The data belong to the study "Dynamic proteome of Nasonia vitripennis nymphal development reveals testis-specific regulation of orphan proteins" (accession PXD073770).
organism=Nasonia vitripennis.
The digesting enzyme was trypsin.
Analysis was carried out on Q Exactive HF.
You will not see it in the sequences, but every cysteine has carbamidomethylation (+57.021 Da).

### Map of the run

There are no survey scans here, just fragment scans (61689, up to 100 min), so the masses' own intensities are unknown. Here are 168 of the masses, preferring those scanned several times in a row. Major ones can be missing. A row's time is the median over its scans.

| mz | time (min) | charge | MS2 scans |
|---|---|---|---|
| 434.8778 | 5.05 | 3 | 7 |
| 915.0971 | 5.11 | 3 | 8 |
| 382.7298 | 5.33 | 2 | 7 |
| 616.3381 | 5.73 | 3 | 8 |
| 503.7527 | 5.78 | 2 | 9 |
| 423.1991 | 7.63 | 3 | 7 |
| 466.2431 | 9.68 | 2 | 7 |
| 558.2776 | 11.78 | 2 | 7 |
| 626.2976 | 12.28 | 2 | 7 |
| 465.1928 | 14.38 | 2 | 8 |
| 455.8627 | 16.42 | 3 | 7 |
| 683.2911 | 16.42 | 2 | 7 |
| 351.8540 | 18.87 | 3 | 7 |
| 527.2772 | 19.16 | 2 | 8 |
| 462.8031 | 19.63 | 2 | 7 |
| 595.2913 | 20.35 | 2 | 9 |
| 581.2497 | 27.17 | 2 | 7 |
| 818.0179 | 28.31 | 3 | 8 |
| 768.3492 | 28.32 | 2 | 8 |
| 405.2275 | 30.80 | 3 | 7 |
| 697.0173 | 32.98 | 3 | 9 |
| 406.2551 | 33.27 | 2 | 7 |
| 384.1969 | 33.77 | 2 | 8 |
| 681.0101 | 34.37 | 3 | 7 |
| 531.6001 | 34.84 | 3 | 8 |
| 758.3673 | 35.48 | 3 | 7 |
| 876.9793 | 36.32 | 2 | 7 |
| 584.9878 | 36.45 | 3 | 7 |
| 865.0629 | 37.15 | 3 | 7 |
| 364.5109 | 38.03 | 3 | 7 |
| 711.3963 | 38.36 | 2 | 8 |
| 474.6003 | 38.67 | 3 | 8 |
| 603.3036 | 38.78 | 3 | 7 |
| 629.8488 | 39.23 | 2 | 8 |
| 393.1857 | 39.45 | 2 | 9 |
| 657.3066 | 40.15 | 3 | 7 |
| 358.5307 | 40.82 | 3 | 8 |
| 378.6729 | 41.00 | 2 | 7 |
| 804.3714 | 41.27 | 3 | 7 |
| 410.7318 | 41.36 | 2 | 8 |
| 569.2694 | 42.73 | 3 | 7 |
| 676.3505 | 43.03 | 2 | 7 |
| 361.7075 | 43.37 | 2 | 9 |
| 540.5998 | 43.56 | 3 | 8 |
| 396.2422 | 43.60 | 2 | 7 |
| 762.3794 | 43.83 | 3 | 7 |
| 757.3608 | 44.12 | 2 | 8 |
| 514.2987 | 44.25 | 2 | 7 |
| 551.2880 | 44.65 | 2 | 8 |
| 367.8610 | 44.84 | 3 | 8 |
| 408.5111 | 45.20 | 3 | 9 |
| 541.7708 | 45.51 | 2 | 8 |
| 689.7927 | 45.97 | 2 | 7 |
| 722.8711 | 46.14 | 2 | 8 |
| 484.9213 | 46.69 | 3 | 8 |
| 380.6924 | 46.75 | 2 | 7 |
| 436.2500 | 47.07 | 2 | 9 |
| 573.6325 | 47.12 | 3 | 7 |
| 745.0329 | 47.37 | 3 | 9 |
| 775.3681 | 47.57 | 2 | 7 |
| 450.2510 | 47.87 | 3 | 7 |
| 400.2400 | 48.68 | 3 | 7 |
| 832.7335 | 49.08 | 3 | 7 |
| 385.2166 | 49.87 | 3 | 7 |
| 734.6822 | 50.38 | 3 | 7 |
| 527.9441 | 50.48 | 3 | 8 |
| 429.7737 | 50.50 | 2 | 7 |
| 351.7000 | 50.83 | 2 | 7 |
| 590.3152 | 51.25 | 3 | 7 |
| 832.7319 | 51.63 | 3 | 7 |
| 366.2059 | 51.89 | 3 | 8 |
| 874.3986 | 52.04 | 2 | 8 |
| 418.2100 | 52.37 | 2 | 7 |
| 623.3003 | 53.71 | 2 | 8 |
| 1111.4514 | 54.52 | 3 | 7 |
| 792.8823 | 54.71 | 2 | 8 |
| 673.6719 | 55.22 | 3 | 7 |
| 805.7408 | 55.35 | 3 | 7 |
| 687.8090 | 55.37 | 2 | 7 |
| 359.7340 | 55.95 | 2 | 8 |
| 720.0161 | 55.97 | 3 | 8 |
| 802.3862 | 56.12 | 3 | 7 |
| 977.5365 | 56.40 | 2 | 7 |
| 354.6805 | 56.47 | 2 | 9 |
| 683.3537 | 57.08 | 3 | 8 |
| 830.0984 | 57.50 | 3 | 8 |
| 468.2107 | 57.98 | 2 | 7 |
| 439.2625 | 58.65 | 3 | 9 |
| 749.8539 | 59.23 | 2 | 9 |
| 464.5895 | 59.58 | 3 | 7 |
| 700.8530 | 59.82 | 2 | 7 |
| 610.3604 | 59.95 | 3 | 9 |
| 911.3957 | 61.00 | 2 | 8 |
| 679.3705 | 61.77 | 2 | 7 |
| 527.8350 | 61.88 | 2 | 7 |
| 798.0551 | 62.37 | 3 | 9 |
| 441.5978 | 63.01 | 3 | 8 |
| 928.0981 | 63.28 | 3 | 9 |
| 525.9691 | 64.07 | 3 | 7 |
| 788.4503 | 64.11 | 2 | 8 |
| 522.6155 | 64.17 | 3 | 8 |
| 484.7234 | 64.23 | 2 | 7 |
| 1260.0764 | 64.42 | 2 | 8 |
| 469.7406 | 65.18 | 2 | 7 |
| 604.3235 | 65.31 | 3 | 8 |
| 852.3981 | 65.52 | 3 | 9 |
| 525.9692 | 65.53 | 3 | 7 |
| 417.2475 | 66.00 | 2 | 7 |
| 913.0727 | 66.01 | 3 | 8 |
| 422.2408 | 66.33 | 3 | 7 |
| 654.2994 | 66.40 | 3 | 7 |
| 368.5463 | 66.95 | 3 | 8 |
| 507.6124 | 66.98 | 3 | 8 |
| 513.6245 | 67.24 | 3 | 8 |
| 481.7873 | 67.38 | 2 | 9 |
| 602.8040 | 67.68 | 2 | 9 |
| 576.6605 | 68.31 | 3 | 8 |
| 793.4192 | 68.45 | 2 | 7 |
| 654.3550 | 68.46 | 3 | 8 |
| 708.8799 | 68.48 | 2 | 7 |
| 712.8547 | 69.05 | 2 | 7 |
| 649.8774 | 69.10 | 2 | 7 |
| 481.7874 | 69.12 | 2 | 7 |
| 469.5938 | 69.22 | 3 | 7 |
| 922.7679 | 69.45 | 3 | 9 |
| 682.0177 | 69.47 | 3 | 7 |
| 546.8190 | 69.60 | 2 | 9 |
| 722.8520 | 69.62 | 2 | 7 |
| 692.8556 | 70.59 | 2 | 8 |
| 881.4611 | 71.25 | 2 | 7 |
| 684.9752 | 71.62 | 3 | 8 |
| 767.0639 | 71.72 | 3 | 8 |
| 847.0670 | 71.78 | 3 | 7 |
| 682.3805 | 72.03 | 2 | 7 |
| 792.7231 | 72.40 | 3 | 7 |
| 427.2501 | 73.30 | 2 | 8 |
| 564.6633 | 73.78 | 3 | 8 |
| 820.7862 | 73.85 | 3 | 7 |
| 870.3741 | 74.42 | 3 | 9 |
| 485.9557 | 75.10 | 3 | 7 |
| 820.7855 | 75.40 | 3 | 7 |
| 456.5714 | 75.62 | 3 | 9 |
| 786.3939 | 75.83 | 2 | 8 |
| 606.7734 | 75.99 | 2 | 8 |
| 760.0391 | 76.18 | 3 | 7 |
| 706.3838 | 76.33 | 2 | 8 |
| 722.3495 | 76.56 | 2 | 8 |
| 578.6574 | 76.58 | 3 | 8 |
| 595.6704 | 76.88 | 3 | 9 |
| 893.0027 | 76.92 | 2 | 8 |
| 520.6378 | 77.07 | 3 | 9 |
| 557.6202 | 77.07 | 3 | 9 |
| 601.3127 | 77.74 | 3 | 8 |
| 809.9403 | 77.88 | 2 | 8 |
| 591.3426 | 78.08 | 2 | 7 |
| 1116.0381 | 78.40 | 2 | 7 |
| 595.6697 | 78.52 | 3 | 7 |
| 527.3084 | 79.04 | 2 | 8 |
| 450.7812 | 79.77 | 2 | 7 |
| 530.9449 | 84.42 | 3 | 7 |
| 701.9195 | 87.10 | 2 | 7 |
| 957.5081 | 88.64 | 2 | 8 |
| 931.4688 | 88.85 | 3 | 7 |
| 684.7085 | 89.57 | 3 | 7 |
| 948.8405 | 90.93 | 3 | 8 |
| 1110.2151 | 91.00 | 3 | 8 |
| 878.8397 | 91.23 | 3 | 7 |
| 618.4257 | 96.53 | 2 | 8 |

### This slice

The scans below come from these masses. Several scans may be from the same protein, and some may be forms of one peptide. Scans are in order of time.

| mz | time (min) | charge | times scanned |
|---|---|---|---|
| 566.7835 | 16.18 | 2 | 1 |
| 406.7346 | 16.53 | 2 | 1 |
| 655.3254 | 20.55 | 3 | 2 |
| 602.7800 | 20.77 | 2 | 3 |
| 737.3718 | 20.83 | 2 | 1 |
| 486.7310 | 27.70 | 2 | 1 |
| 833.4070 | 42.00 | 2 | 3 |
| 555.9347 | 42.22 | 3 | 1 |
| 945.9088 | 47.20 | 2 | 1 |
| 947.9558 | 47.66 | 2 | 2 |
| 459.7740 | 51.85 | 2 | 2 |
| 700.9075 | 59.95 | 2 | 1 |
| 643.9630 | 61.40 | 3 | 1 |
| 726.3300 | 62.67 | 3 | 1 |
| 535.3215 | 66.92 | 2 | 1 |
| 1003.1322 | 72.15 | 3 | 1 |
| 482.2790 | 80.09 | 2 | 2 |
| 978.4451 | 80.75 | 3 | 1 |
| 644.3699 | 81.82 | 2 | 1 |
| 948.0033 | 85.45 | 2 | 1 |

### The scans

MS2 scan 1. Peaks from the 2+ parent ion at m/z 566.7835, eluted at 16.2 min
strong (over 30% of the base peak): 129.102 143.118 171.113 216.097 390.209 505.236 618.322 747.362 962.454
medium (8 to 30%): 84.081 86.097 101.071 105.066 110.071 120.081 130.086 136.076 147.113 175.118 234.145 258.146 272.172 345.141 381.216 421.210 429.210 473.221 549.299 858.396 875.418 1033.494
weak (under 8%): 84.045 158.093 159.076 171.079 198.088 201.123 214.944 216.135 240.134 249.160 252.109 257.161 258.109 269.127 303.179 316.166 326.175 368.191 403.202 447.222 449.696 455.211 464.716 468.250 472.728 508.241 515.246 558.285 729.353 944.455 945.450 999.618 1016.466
Peak assignments: imm(E-H2O) (84.045), imm(L/I) (86.097), imm(Q) (101.071), a2 (143.118), y1-NH3 (158.093), int AS (159.076), b2 (171.113), y1 (175.118), int SQ-H2O (198.088), int SQ (216.097), b3-H2O (240.134), int QE (258.109), b3 (258.146), y2 (303.179), int SQE (345.141), b4-H2O (368.191), y3 (390.209), y7-H2O++ (429.210), y8-H2O++ (472.728), y8-NH3++ (473.221), y4 (505.236), y9-H2O++ (508.241), b5 (515.246), y5 (618.322), y6-H2O (729.353), y6 (747.362), y7-NH3 (858.396), y7 (875.418), y8-H2O (944.455), y8 (962.454), y9-NH3 (1016.466), y9 (1033.494)
Peptide candidates:
  VASQEIDSQR | almost certain

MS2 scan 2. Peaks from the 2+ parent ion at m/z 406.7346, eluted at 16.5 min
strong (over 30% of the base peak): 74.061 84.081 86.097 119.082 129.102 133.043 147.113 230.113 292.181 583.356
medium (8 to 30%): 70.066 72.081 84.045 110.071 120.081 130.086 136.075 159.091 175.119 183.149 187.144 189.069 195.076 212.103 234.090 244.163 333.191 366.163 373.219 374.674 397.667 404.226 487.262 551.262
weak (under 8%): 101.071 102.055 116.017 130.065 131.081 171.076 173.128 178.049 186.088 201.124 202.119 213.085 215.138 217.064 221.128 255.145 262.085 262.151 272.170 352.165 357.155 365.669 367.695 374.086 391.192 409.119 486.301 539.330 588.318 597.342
Peak assignments: imm(P) (70.066), a1 (74.061), imm(Q-NH3) (84.045), imm(L/I) (86.097), imm(Q) (101.071), y1 (175.119), a2 (202.119), b2-H2O (212.103), b2-NH3 (213.085), b2 (230.113), y2-NH3 (255.145), y2 (272.170), y5++ (292.181), y3 (373.219), y4 (486.301), y5 (583.356)
Peptide candidates:
  TQPITPR | almost certain

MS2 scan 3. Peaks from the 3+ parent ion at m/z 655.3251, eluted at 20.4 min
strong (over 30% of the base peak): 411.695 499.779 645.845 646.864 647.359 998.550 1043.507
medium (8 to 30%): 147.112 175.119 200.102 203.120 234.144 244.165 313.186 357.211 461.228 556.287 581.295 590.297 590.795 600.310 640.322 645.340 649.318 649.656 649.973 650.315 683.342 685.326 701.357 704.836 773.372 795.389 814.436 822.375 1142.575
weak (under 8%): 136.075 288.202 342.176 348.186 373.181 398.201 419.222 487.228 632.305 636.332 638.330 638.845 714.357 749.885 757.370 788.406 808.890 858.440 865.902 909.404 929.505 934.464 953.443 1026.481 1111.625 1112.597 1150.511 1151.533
Peak assignments: y1 (147.112), y2 (234.144), b6-H2O++ (342.176), y3 (348.186), b3 (373.181), y7++ (411.695), y4 (419.222), y8++ (461.228), b4 (487.228), y5 (556.287), b5 (600.310), y11++ (632.305), b11++ (640.322), parent-H2O+++ (649.318), parent-H2O+++ M+1 (649.656), b6-H2O (683.342), y6 (685.326), b6 (701.357), b12++ (704.836), b13++ (773.372), b14++ (808.890), b7 (814.436), y7 (822.375), b15++ (865.902), b9-NH3 (1026.481), b9 (1043.507), b10 (1142.575), y10 (1150.511)
Peptide candidates:
  RTDNLTLNDVHEHANSK | almost certain

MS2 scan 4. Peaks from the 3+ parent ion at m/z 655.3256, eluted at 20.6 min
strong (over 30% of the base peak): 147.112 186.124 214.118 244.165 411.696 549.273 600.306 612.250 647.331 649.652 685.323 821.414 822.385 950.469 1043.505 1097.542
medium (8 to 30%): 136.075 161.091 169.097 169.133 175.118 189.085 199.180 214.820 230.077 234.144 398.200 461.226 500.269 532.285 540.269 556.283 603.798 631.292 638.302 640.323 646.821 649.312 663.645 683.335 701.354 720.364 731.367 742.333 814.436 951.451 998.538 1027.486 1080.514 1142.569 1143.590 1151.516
The same precursor as scan 3 and at about the same time. Shared peaks include scan 3's b11++, y1, y2, y5, y6, y7, y7++ and y8++.
Peak assignments: y1 (147.112), y2 (234.144), y7++ (411.696), y8++ (461.226), y5 (556.283), b5 (600.306), b11++ (640.323), parent-H2O+++ (649.312), parent-NH3+++ (649.652), b6-H2O (683.335), y6 (685.323), b6 (701.354), b7 (814.436), y7 (822.385), b9 (1043.505), b10 (1142.569)
Peptide candidates:
  RTDNLTLNDVHEHANSK | almost certain

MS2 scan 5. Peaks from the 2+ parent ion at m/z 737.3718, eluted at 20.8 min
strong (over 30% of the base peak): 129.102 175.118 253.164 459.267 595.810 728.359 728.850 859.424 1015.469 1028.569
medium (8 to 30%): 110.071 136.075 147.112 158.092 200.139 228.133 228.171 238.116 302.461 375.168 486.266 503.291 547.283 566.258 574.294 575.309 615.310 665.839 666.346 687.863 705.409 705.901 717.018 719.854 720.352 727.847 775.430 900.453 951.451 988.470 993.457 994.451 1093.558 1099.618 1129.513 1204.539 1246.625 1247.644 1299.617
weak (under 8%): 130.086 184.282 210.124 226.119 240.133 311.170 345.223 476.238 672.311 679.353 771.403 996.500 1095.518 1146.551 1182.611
Peak assignments: y1-NH3 (158.092), y1 (175.118), b2-NH3 (253.164), y3 (345.223), y4 (459.267), b4 (486.266), y5 (574.294), b5 (615.310), y12-NH3++ (672.311), parent-H2O++ (728.359), parent-NH3++ (728.850), b7 (771.403), y8 (859.424), y9 (988.470), b9 (1015.469), b10 (1129.513), y11 (1204.539), b12 (1299.617)
Peptide candidates:
  LRSEEGVEDNVAR | almost certain

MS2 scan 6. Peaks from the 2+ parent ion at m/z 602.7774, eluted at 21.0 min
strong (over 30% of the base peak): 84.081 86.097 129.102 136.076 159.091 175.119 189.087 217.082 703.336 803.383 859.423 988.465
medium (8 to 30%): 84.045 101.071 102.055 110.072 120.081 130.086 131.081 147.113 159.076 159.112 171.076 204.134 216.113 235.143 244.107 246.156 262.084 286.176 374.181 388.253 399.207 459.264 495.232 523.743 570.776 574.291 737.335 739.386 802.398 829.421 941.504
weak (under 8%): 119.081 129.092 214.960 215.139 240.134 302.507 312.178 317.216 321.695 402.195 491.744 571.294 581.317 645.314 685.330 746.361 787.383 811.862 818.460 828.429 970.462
Compared with scan 5, the neutral mass is about 269.19 Da lighter. Shared peaks include scan 5's y1, y4, y5, y8 and y9. Shifted by that mass: scan 5's b4 to 217.082 (b2 here).
Peak assignments: imm(E-H2O) (84.045), imm(E) (102.055), y1 (175.119), a2 (189.087), b2 (217.082), y2 (246.156), y4 (459.264), y5 (574.291), y6-H2O (685.330), y6 (703.336), y7 (802.398), y8 (859.423), y9-H2O (970.462), y9 (988.465)
Peptide candidates:
  SEEGVEDNVAR | almost certain
Likely interfering peptide: SAGWGTM(+15.99)VSHR (2+), giving b2 (159.076), y2 (312.178), y3 (399.207), y5 (645.314), y6 (746.361), y7 (803.383)

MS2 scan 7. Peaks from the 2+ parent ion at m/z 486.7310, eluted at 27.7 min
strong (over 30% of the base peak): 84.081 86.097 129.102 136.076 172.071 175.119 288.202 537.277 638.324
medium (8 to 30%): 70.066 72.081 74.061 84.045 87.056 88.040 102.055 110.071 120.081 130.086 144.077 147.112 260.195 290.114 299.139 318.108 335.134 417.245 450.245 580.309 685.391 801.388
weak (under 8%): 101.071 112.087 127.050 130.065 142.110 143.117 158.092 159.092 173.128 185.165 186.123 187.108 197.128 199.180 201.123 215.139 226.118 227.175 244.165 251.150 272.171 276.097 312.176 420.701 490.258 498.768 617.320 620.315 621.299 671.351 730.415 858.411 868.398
Peak assignments: imm(T) (74.061), a1 (87.056), imm(R-NH3) (112.087), imm(F) (120.081), imm(Y) (136.076), a2 (144.077), y1-NH3 (158.092), b2 (172.071), y1 (175.119), b3-NH3 (318.108), b3 (335.134), y8-H2O++ (420.701), y4 (450.245), y5 (537.277), y6-H2O (620.315), y6-NH3 (621.299), y6 (638.324), y7 (801.388), y8 (858.411)
Peptide candidates:
  NGYTSGAFR | almost certain

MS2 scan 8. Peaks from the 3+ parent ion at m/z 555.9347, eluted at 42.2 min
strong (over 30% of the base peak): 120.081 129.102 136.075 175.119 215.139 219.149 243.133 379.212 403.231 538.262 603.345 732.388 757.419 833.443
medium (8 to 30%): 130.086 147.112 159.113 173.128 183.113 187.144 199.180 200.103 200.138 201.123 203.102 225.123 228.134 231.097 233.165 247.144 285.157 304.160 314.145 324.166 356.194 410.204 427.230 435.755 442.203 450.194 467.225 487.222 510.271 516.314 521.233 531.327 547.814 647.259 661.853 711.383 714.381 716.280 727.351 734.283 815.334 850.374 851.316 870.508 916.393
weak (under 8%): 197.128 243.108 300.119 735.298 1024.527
Peak assignments: imm(Y) (136.075), a2 (159.113), y1 (175.119), y2 (304.160), b3 (324.166), y3 (403.231), y9++ (510.271), y4 (516.314), y5 (603.345), b5 (647.259), y6-H2O (714.381), b6-H2O (716.280), y6 (732.388), y7 (833.443), b8-H2O (916.393)
Peptide candidates:
  SVHYCSVTESIVER | almost certain

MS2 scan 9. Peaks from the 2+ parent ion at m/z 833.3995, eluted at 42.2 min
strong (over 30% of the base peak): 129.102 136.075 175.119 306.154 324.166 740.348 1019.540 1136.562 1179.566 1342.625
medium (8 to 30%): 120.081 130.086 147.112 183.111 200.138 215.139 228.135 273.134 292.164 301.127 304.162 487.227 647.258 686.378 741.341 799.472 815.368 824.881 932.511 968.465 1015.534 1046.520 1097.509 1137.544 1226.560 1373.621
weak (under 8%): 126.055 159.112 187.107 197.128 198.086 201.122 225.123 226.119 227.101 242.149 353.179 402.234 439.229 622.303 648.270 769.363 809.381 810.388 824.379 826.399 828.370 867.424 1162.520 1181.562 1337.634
The same neutral mass as scan 8, at another charge and at about the same time. Shared peaks include scan 8's b3, b5, y1 and y2.
Peak assignments: imm(Y) (136.075), a2 (159.112), y1 (175.119), int VT-H2O (183.111), b2 (187.107), int VT (201.122), int HY-CO (273.134), int HY (301.127), y2 (304.162), b3-H2O (306.154), b3 (324.166), b4 (487.227), b5 (647.258), y12++ (740.348), parent-H2O++ (824.379), parent-NH3++ (824.881), y8 (932.511), y9 (1019.540), y10-NH3 (1162.520), y10 (1179.566), y11 (1342.625)
Peptide candidates:
  SVHYCSVTESIVER | almost certain
Likely interfering peptide: YKFEETSQAFDTAK (2+), giving y1 (147.112), b2 (292.164), y8 (867.424), y9 (968.465), y10 (1097.509), y11 (1226.560), y12 (1373.621)

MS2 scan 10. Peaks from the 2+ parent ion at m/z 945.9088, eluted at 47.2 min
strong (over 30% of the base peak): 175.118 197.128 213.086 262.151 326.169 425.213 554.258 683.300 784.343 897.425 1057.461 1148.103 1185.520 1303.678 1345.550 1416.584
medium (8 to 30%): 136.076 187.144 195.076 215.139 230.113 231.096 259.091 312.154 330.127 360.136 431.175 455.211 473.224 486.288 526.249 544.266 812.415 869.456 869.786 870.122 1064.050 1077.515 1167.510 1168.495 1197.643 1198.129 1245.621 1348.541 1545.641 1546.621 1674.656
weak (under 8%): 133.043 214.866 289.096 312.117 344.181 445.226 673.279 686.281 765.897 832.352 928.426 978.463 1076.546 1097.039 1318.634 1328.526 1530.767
Peak assignments: imm(C(cam)) (133.043), imm(Y) (136.076), y1 (175.118), a2 (187.144), b2-H2O (197.128), int TE-H2O (213.086), b2 (215.139), int TE (231.096), int EE (259.091), y2 (262.151), int CQ (289.096), int EEA-H2O (312.117), b3-H2O (326.169), int EEA (330.127), b3 (344.181), int ACQ (360.136), y3 (425.213), int TEEA (431.175), a4 (445.226), b4-H2O (455.211), b4 (473.224), b5-H2O (526.249), b5 (544.266), y4 (554.258), y10++ (673.279), y5 (683.300), b6-H2O (686.281), y6 (784.343), b7 (832.352), y7 (897.425), y8 (1057.461), y9-H2O (1167.510), y9-NH3 (1168.495), y9 (1185.520), y10-NH3 (1328.526), y10 (1345.550), y11 (1416.584), y12 (1545.641), y13 (1674.656)
Peptide candidates:
  LTEEACQCITEEYSR picked at isotope +2 | almost certain

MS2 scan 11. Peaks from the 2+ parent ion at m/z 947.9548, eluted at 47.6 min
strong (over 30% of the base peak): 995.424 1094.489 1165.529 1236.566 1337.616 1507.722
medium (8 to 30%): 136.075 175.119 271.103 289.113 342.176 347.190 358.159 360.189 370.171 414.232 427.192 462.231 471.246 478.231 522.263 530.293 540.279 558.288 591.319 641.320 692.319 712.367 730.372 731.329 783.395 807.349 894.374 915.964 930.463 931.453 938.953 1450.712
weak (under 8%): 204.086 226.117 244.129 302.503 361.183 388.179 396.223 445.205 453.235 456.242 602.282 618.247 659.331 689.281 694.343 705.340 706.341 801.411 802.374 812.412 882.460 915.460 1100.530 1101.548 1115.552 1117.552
Peak assignments: y1 (175.119), int SGV-H2O (226.117), int SGV (244.129), b4-H2O (271.103), b4 (289.113), a5 (360.189), y3 (361.183), b5-H2O (370.171), b5 (388.179), b6-H2O (427.192), b6 (445.205), y4 (462.231), a7 (530.293), b7-H2O (540.279), b7 (558.288), b8-H2O (641.320), b8 (659.331), y6 (692.319), b9-H2O (712.367), b9 (730.372), b10-H2O (783.395), b10 (801.411), y7 (807.349), b11-H2O (882.460), y8 (894.374), parent-H2O++ (938.953), y9 (995.424), y10 (1094.489), y11 (1165.529), y12 (1236.566), y13 (1337.616), y14 (1450.712), y15 (1507.722)
Peptide candidates:
  GSSGVGLTAAVTSDTETGER | almost certain

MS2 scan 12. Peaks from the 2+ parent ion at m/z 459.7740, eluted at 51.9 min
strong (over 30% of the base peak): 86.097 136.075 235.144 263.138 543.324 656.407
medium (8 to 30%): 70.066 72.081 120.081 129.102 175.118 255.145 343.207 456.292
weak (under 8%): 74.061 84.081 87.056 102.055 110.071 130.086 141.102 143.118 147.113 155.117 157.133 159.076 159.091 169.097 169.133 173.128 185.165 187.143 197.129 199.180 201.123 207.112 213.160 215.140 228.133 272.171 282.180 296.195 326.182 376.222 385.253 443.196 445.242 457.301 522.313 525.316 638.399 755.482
Peak assignments: imm(P) (70.066), imm(V) (72.081), imm(L/I) (86.097), imm(Y) (136.075), int AP-CO (141.102), int AP (169.097), int LS-CO (173.128), y1 (175.118), int VL-CO (185.165), int LS (201.123), int VL (213.160), a2 (235.144), y2-NH3 (255.145), b2 (263.138), y2 (272.171), int IAP (282.180), y3-NH3 (326.182), y3 (343.207), b3 (376.222), b4-H2O (445.242), y4 (456.292), y5-H2O (525.316), y5 (543.324), y6-H2O (638.399), y6 (656.407), y7 (755.482)
Peptide candidates:
  YVLSIAPR | almost certain

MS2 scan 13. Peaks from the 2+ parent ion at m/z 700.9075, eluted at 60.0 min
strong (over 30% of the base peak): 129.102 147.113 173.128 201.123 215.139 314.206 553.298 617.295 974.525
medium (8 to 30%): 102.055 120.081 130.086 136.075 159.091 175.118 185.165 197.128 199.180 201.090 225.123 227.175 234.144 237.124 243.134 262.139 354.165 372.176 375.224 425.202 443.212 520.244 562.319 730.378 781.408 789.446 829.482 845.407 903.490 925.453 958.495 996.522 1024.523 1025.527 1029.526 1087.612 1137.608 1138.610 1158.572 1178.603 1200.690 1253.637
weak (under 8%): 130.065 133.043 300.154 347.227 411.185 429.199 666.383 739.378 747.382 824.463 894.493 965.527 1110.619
Peak assignments: y1-H2O (129.102), y1-NH3 (130.086), y1 (147.113), a2 (173.128), b2 (201.123), y2 (234.144), b3 (314.206), y3 (347.227), y5 (562.319), y7 (789.446), y8 (903.490), y9 (974.525), y10 (1087.612), y11 (1200.690)
Peptide candidates:
  TVLIANNISQLSK | almost certain
Likely interfering peptide: EIEALDLPPM(+15.99)EK (2+), giving b2 (243.134), b3 (372.176), b4 (443.212), y4 (520.244), y5 (617.295), y6 (730.378), y7 (845.407), y8 (958.495), y9 (1029.526), y10 (1158.572)

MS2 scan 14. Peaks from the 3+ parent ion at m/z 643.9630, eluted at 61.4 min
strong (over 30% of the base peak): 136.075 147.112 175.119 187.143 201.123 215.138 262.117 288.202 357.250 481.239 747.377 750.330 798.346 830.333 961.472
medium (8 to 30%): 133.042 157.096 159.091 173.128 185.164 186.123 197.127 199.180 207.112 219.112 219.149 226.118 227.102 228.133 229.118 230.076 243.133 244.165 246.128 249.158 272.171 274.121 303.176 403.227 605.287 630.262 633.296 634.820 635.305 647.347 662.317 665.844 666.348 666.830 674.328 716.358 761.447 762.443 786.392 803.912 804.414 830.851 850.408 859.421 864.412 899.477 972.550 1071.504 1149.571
Peak assignments: imm(C(cam)) (133.042), b2 (157.096), y1 (175.119), y3 (403.227), y5 (605.287), y12++ (750.330)
Peptide candidates:
  GVICIDEFDKM(+15.99)SDIDR picked at isotope +1 | more likely than not

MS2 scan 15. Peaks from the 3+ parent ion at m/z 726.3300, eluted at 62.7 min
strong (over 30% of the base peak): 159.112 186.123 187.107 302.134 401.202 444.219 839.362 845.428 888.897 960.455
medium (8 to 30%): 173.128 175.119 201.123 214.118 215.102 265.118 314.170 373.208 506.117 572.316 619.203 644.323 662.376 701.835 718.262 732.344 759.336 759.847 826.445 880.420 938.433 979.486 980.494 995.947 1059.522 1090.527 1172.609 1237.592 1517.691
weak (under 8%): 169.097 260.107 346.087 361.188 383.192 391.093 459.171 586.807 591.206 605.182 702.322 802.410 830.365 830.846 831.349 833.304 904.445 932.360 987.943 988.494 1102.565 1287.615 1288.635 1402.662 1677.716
Peak assignments: a2 (159.112), b2-H2O (169.097), y1 (175.119), b2 (187.107), int VD (215.102), int VC (260.107), b3 (302.134), int VDV (314.170), int DDD (346.087), a4 (373.208), b4-H2O (383.192), int CDD (391.093), b4 (401.202), y4 (444.219), int DDDL (459.171), int CDDD (506.117), y5 (572.316), y10++ (586.807), y11++ (644.323), y12++ (701.835), y6 (732.344), y14-H2O++ (830.365), y14-NH3++ (830.846), y14-NH3++ M+1 (831.349), y14++ (839.362), y7 (845.428), y15++ (888.897), y16++ (938.433), y8 (960.455), y17++ (995.947), y9 (1059.522), y10 (1172.609), y12 (1402.662), y13 (1517.691), y14 (1677.716)
Peptide candidates:
  SVDVVCDDDLVDLCKPGDR | almost certain

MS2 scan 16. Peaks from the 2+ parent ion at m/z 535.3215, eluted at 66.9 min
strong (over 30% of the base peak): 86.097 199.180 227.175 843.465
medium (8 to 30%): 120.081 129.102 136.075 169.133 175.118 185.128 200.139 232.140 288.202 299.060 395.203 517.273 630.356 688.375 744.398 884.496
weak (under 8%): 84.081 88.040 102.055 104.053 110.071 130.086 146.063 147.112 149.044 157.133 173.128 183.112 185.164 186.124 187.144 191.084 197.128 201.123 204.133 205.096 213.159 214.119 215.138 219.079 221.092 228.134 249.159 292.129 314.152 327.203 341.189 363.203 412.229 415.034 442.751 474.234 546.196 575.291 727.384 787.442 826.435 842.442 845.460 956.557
Peak assignments: imm(L/I) (86.097), imm(D) (88.040), y1 (175.118), int IV-CO (185.164), int VN-CO (186.124), a2 (199.180), int NI-CO (200.139), int IV (213.159), int VN (214.119), b2 (227.175), int NI (228.134), y2 (288.202), int IVN (327.203), y4 (517.273), y5 (630.356), y6 (744.398), y7-NH3 (826.435), y7 (843.465), y8 (956.557)
Peptide candidates:
  LIVNINDLR | almost certain
Likely interfering peptide: MSLYGAVPVLYAHGK (3+), giving y1 (147.112), y2 (204.133), b2 (219.079), y4 (412.229), y5 (575.291), y6 (688.375), y7 (787.442), y8 (884.496)

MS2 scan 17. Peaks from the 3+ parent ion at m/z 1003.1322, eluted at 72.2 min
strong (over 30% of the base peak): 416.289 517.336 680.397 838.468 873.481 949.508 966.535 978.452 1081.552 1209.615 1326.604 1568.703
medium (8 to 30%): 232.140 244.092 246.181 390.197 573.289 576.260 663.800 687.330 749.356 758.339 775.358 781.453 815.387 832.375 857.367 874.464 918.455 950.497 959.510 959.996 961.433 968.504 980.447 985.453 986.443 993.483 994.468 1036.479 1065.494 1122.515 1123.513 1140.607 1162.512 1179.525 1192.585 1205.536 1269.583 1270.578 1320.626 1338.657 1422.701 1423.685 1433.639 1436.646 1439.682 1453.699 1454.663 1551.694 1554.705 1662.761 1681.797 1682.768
Peak assignments: int EN (244.092), y2 (246.181), y4 (416.289), y5 (517.336), b5 (573.289), b11++ (663.800), y6 (680.397), b6 (687.330), y7 (781.453), b7 (815.387), y8 (838.468), y9-NH3 (949.508), b8-NH3 (961.433), y9 (966.535), b8 (978.452), b9 (1065.494), y10 (1081.552), b10-NH3 (1162.512), b10 (1179.525), y11-NH3 (1192.585), y11 (1209.615), y12-H2O (1320.626), b11 (1326.604), y12 (1338.657), y13-NH3 (1436.646), b12 (1439.682), y13 (1453.699), y14-NH3 (1551.694), b13 (1554.705), y14 (1568.703), y15 (1681.797)
Peptide candidates:
  SKDLENQYSNFLDDEQDQGTYTGLVK | almost certain

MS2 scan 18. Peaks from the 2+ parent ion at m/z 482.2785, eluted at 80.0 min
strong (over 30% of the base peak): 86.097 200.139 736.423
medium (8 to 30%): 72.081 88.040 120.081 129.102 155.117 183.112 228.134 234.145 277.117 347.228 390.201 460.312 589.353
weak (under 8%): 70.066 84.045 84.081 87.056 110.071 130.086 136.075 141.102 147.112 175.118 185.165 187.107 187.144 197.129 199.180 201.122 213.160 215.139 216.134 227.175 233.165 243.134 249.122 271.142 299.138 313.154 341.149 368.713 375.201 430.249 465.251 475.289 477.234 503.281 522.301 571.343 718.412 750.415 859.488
Peak assignments: imm(E-H2O) (84.045), imm(K-NH3) (84.081), imm(L/I) (86.097), a1 (87.056), imm(F) (120.081), y1-H2O (129.102), y1-NH3 (130.086), y1 (147.112), int LS-H2O (183.112), int LL-CO (199.180), a2 (200.139), int LS (201.122), int EL-CO (215.139), y2-H2O (216.134), int LL (227.175), b2 (228.134), y2 (234.145), int EL (243.134), int FE-CO (249.122), int FE (277.117), y3 (347.228), y6++ (368.713), b3 (375.201), int IFE (390.201), y4 (460.312), int IFEL (503.281), y5-H2O (571.343), y5 (589.353), y6-H2O (718.412), y6 (736.423)
Peptide candidates:
  NIFELLSK | almost certain

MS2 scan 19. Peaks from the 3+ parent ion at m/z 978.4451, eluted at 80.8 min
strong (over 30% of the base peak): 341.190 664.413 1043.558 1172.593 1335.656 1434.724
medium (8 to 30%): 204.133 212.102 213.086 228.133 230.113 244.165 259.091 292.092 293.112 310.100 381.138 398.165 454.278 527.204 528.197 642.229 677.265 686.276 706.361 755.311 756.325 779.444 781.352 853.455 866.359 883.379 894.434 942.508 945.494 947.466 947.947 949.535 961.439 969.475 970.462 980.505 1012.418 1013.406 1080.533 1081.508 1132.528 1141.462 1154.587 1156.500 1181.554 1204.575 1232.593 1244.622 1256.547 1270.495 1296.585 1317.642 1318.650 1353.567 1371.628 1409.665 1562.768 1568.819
Peak assignments: y2 (204.133), b2 (212.102), int PD (213.086), int QV (228.133), int TQ (230.113), int EE (259.091), int YE (293.112), b3-NH3 (310.100), y3 (341.190), b4-NH3 (381.138), b4 (398.165), y4 (454.278), b5 (527.204), b6 (642.229), y6 (664.413), b7 (755.311), y7 (779.444), b8-NH3 (866.359), b8 (883.379), y8 (942.508), b9 (1012.418), y9 (1043.558), y18-NH3++ (1081.508), b10 (1141.462), y10-H2O (1154.587), y10 (1172.593), b11 (1270.495), y11-H2O (1317.642), y11-NH3 (1318.650), y11 (1335.656), b12-H2O (1353.567), y12 (1434.724), y13 (1562.768)
Peptide candidates:
  NPDAEDLQEEETQVYETYDPLLHGK | highly likely

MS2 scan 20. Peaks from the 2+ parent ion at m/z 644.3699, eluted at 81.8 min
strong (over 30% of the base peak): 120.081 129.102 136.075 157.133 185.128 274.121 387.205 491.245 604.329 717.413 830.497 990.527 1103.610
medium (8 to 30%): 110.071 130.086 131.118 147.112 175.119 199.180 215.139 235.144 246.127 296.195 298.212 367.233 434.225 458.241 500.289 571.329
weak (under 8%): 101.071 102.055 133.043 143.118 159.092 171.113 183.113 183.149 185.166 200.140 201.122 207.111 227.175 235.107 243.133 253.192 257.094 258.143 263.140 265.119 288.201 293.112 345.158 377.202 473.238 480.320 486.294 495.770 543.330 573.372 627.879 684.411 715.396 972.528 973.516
Peak assignments: imm(E) (102.055), y1-H2O (129.102), y1-NH3 (130.086), imm(C(cam)) (133.043), int LG-CO (143.118), y1 (147.112), a2 (157.133), int LG (171.113), b2 (185.128), int IL-CO (199.180), int IL (227.175), int LC-CO (246.127), y2-H2O (258.143), int LC (274.121), b3 (298.212), y3 (377.202), int ILC (387.205), y4 (434.225), b4 (458.241), y5-H2O (473.238), y5 (491.245), y9++ (495.770), int ILCL (500.289), a5 (543.330), b5 (571.329), y6 (604.329), b6 (684.411), y7 (717.413), y8 (830.497), y9 (990.527), y10 (1103.610)
Peptide candidates:
  AILCLLLGGTEK | almost certain

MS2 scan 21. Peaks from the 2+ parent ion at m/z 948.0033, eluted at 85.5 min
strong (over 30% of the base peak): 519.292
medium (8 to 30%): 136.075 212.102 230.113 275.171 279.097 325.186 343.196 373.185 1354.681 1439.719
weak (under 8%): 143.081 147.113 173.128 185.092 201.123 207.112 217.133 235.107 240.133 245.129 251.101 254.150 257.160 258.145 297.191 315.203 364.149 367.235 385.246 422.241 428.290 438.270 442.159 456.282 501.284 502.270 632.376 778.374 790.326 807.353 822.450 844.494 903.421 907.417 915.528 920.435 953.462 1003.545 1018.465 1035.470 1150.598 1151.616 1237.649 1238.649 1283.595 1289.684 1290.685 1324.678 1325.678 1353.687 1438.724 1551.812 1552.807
Peak assignments: b2 (143.081), y1 (147.113), int SL-CO (173.128), int SL (201.123), int SF-CO (207.112), b3-H2O (212.102), int PF-CO (217.133), b3 (230.113), int SF (235.107), int PF (245.129), y2-H2O (257.160), y2-NH3 (258.145), y2 (275.171), a4 (315.203), b4-H2O (325.186), b4 (343.196), int SFE (364.149), int PFQ (373.185), int ASLL (385.246), y3 (422.241), a5 (428.290), b5-H2O (438.270), b5 (456.282), y4-H2O (501.284), y4 (519.292), y5 (632.376), y8 (1003.545), y10 (1237.649), y10 M+1 (1238.649), y11 (1324.678), y11 M+1 (1325.678), y12 (1438.724), y12 M+1 (1439.719), y13 (1551.812), y13 M+1 (1552.807)
Peptide candidates:
  AASLLNSSFEELIPFQK picked at isotope +1 | almost certain

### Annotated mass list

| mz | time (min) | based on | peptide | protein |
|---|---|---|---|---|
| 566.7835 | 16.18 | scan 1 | VASQEIDSQR | DNA replication licensing factor MCM3 (A0A7M7G1V1) |
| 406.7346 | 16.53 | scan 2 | TQPITPR | DNA replication licensing factor MCM3 (A0A7M7G1V1) |
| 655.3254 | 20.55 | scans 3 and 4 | RTDNLTLNDVHEHANSK | DNA replication licensing factor MCM3 (A0A7M7G1V1) |
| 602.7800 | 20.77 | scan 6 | SEEGVEDNVAR | DNA replication licensing factor MCM3 (A0A7M7G1V1) |
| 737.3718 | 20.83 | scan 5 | LRSEEGVEDNVAR | DNA replication licensing factor MCM3 (A0A7M7G1V1) |
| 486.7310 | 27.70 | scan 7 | NGYTSGAFR | DNA replication licensing factor MCM3 (A0A7M7G1V1) |
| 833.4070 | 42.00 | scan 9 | SVHYCSVTESIVER | DNA replication licensing factor MCM3 (A0A7M7G1V1) |
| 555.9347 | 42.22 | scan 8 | SVHYCSVTESIVER | DNA replication licensing factor MCM3 (A0A7M7G1V1) |
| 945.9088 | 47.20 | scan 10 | LTEEACQCITEEYSR picked at isotope +2 | DNA replication licensing factor MCM3 (A0A7M7G1V1) |
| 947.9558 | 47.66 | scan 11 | GSSGVGLTAAVTSDTETGER | DNA replication licensing factor MCM3 (A0A7M7G1V1) |
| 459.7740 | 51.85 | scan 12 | YVLSIAPR | DNA replication licensing factor MCM3 (A0A7M7G1V1) |
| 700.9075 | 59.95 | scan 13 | TVLIANNISQLSK | DNA replication licensing factor MCM3 (A0A7M7G1V1) |
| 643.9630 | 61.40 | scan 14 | GVICIDEFDKM(+15.99)SDIDR picked at isotope +1 (uncertain) | DNA replication licensing factor MCM3 (A0A7M7G1V1), if the peptide is right |
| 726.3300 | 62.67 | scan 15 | SVDVVCDDDLVDLCKPGDR | DNA replication licensing factor MCM3 (A0A7M7G1V1) |
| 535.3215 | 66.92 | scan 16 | LIVNINDLR | DNA replication licensing factor MCM3 (A0A7M7G1V1) |
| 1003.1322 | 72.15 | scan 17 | SKDLENQYSNFLDDEQDQGTYTGLVK | DNA replication licensing factor MCM3 (A0A7M7G1V1) |
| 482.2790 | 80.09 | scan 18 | NIFELLSK | DNA replication licensing factor MCM3 (A0A7M7G1V1) |
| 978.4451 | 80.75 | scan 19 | NPDAEDLQEEETQVYETYDPLLHGK | DNA replication licensing factor MCM3 (A0A7M7G1V1) |
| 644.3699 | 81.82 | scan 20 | AILCLLLGGTEK | DNA replication licensing factor MCM3 (A0A7M7G1V1) |
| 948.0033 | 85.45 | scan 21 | AASLLNSSFEELIPFQK picked at isotope +1 | DNA replication licensing factor MCM3 (A0A7M7G1V1) |

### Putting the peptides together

- Scans 1, 2, 3, 4, 5, 6, 7, 8, 9, 10, 11, 12, 13, 15, 16, 17, 18, 19, 20 and 21: 18 peptides of DNA replication licensing factor MCM3 (100115910, A0A7M7G1V1). These scans cover residues 10-35, 45-53, 60-76, 142-155, 214-232, 247-268, 293-300, 315-326, 356-363, 371-390, 530-554, 582-616, 742-751 and 767-783 of its 816 residues. Scan 14 may belong here too.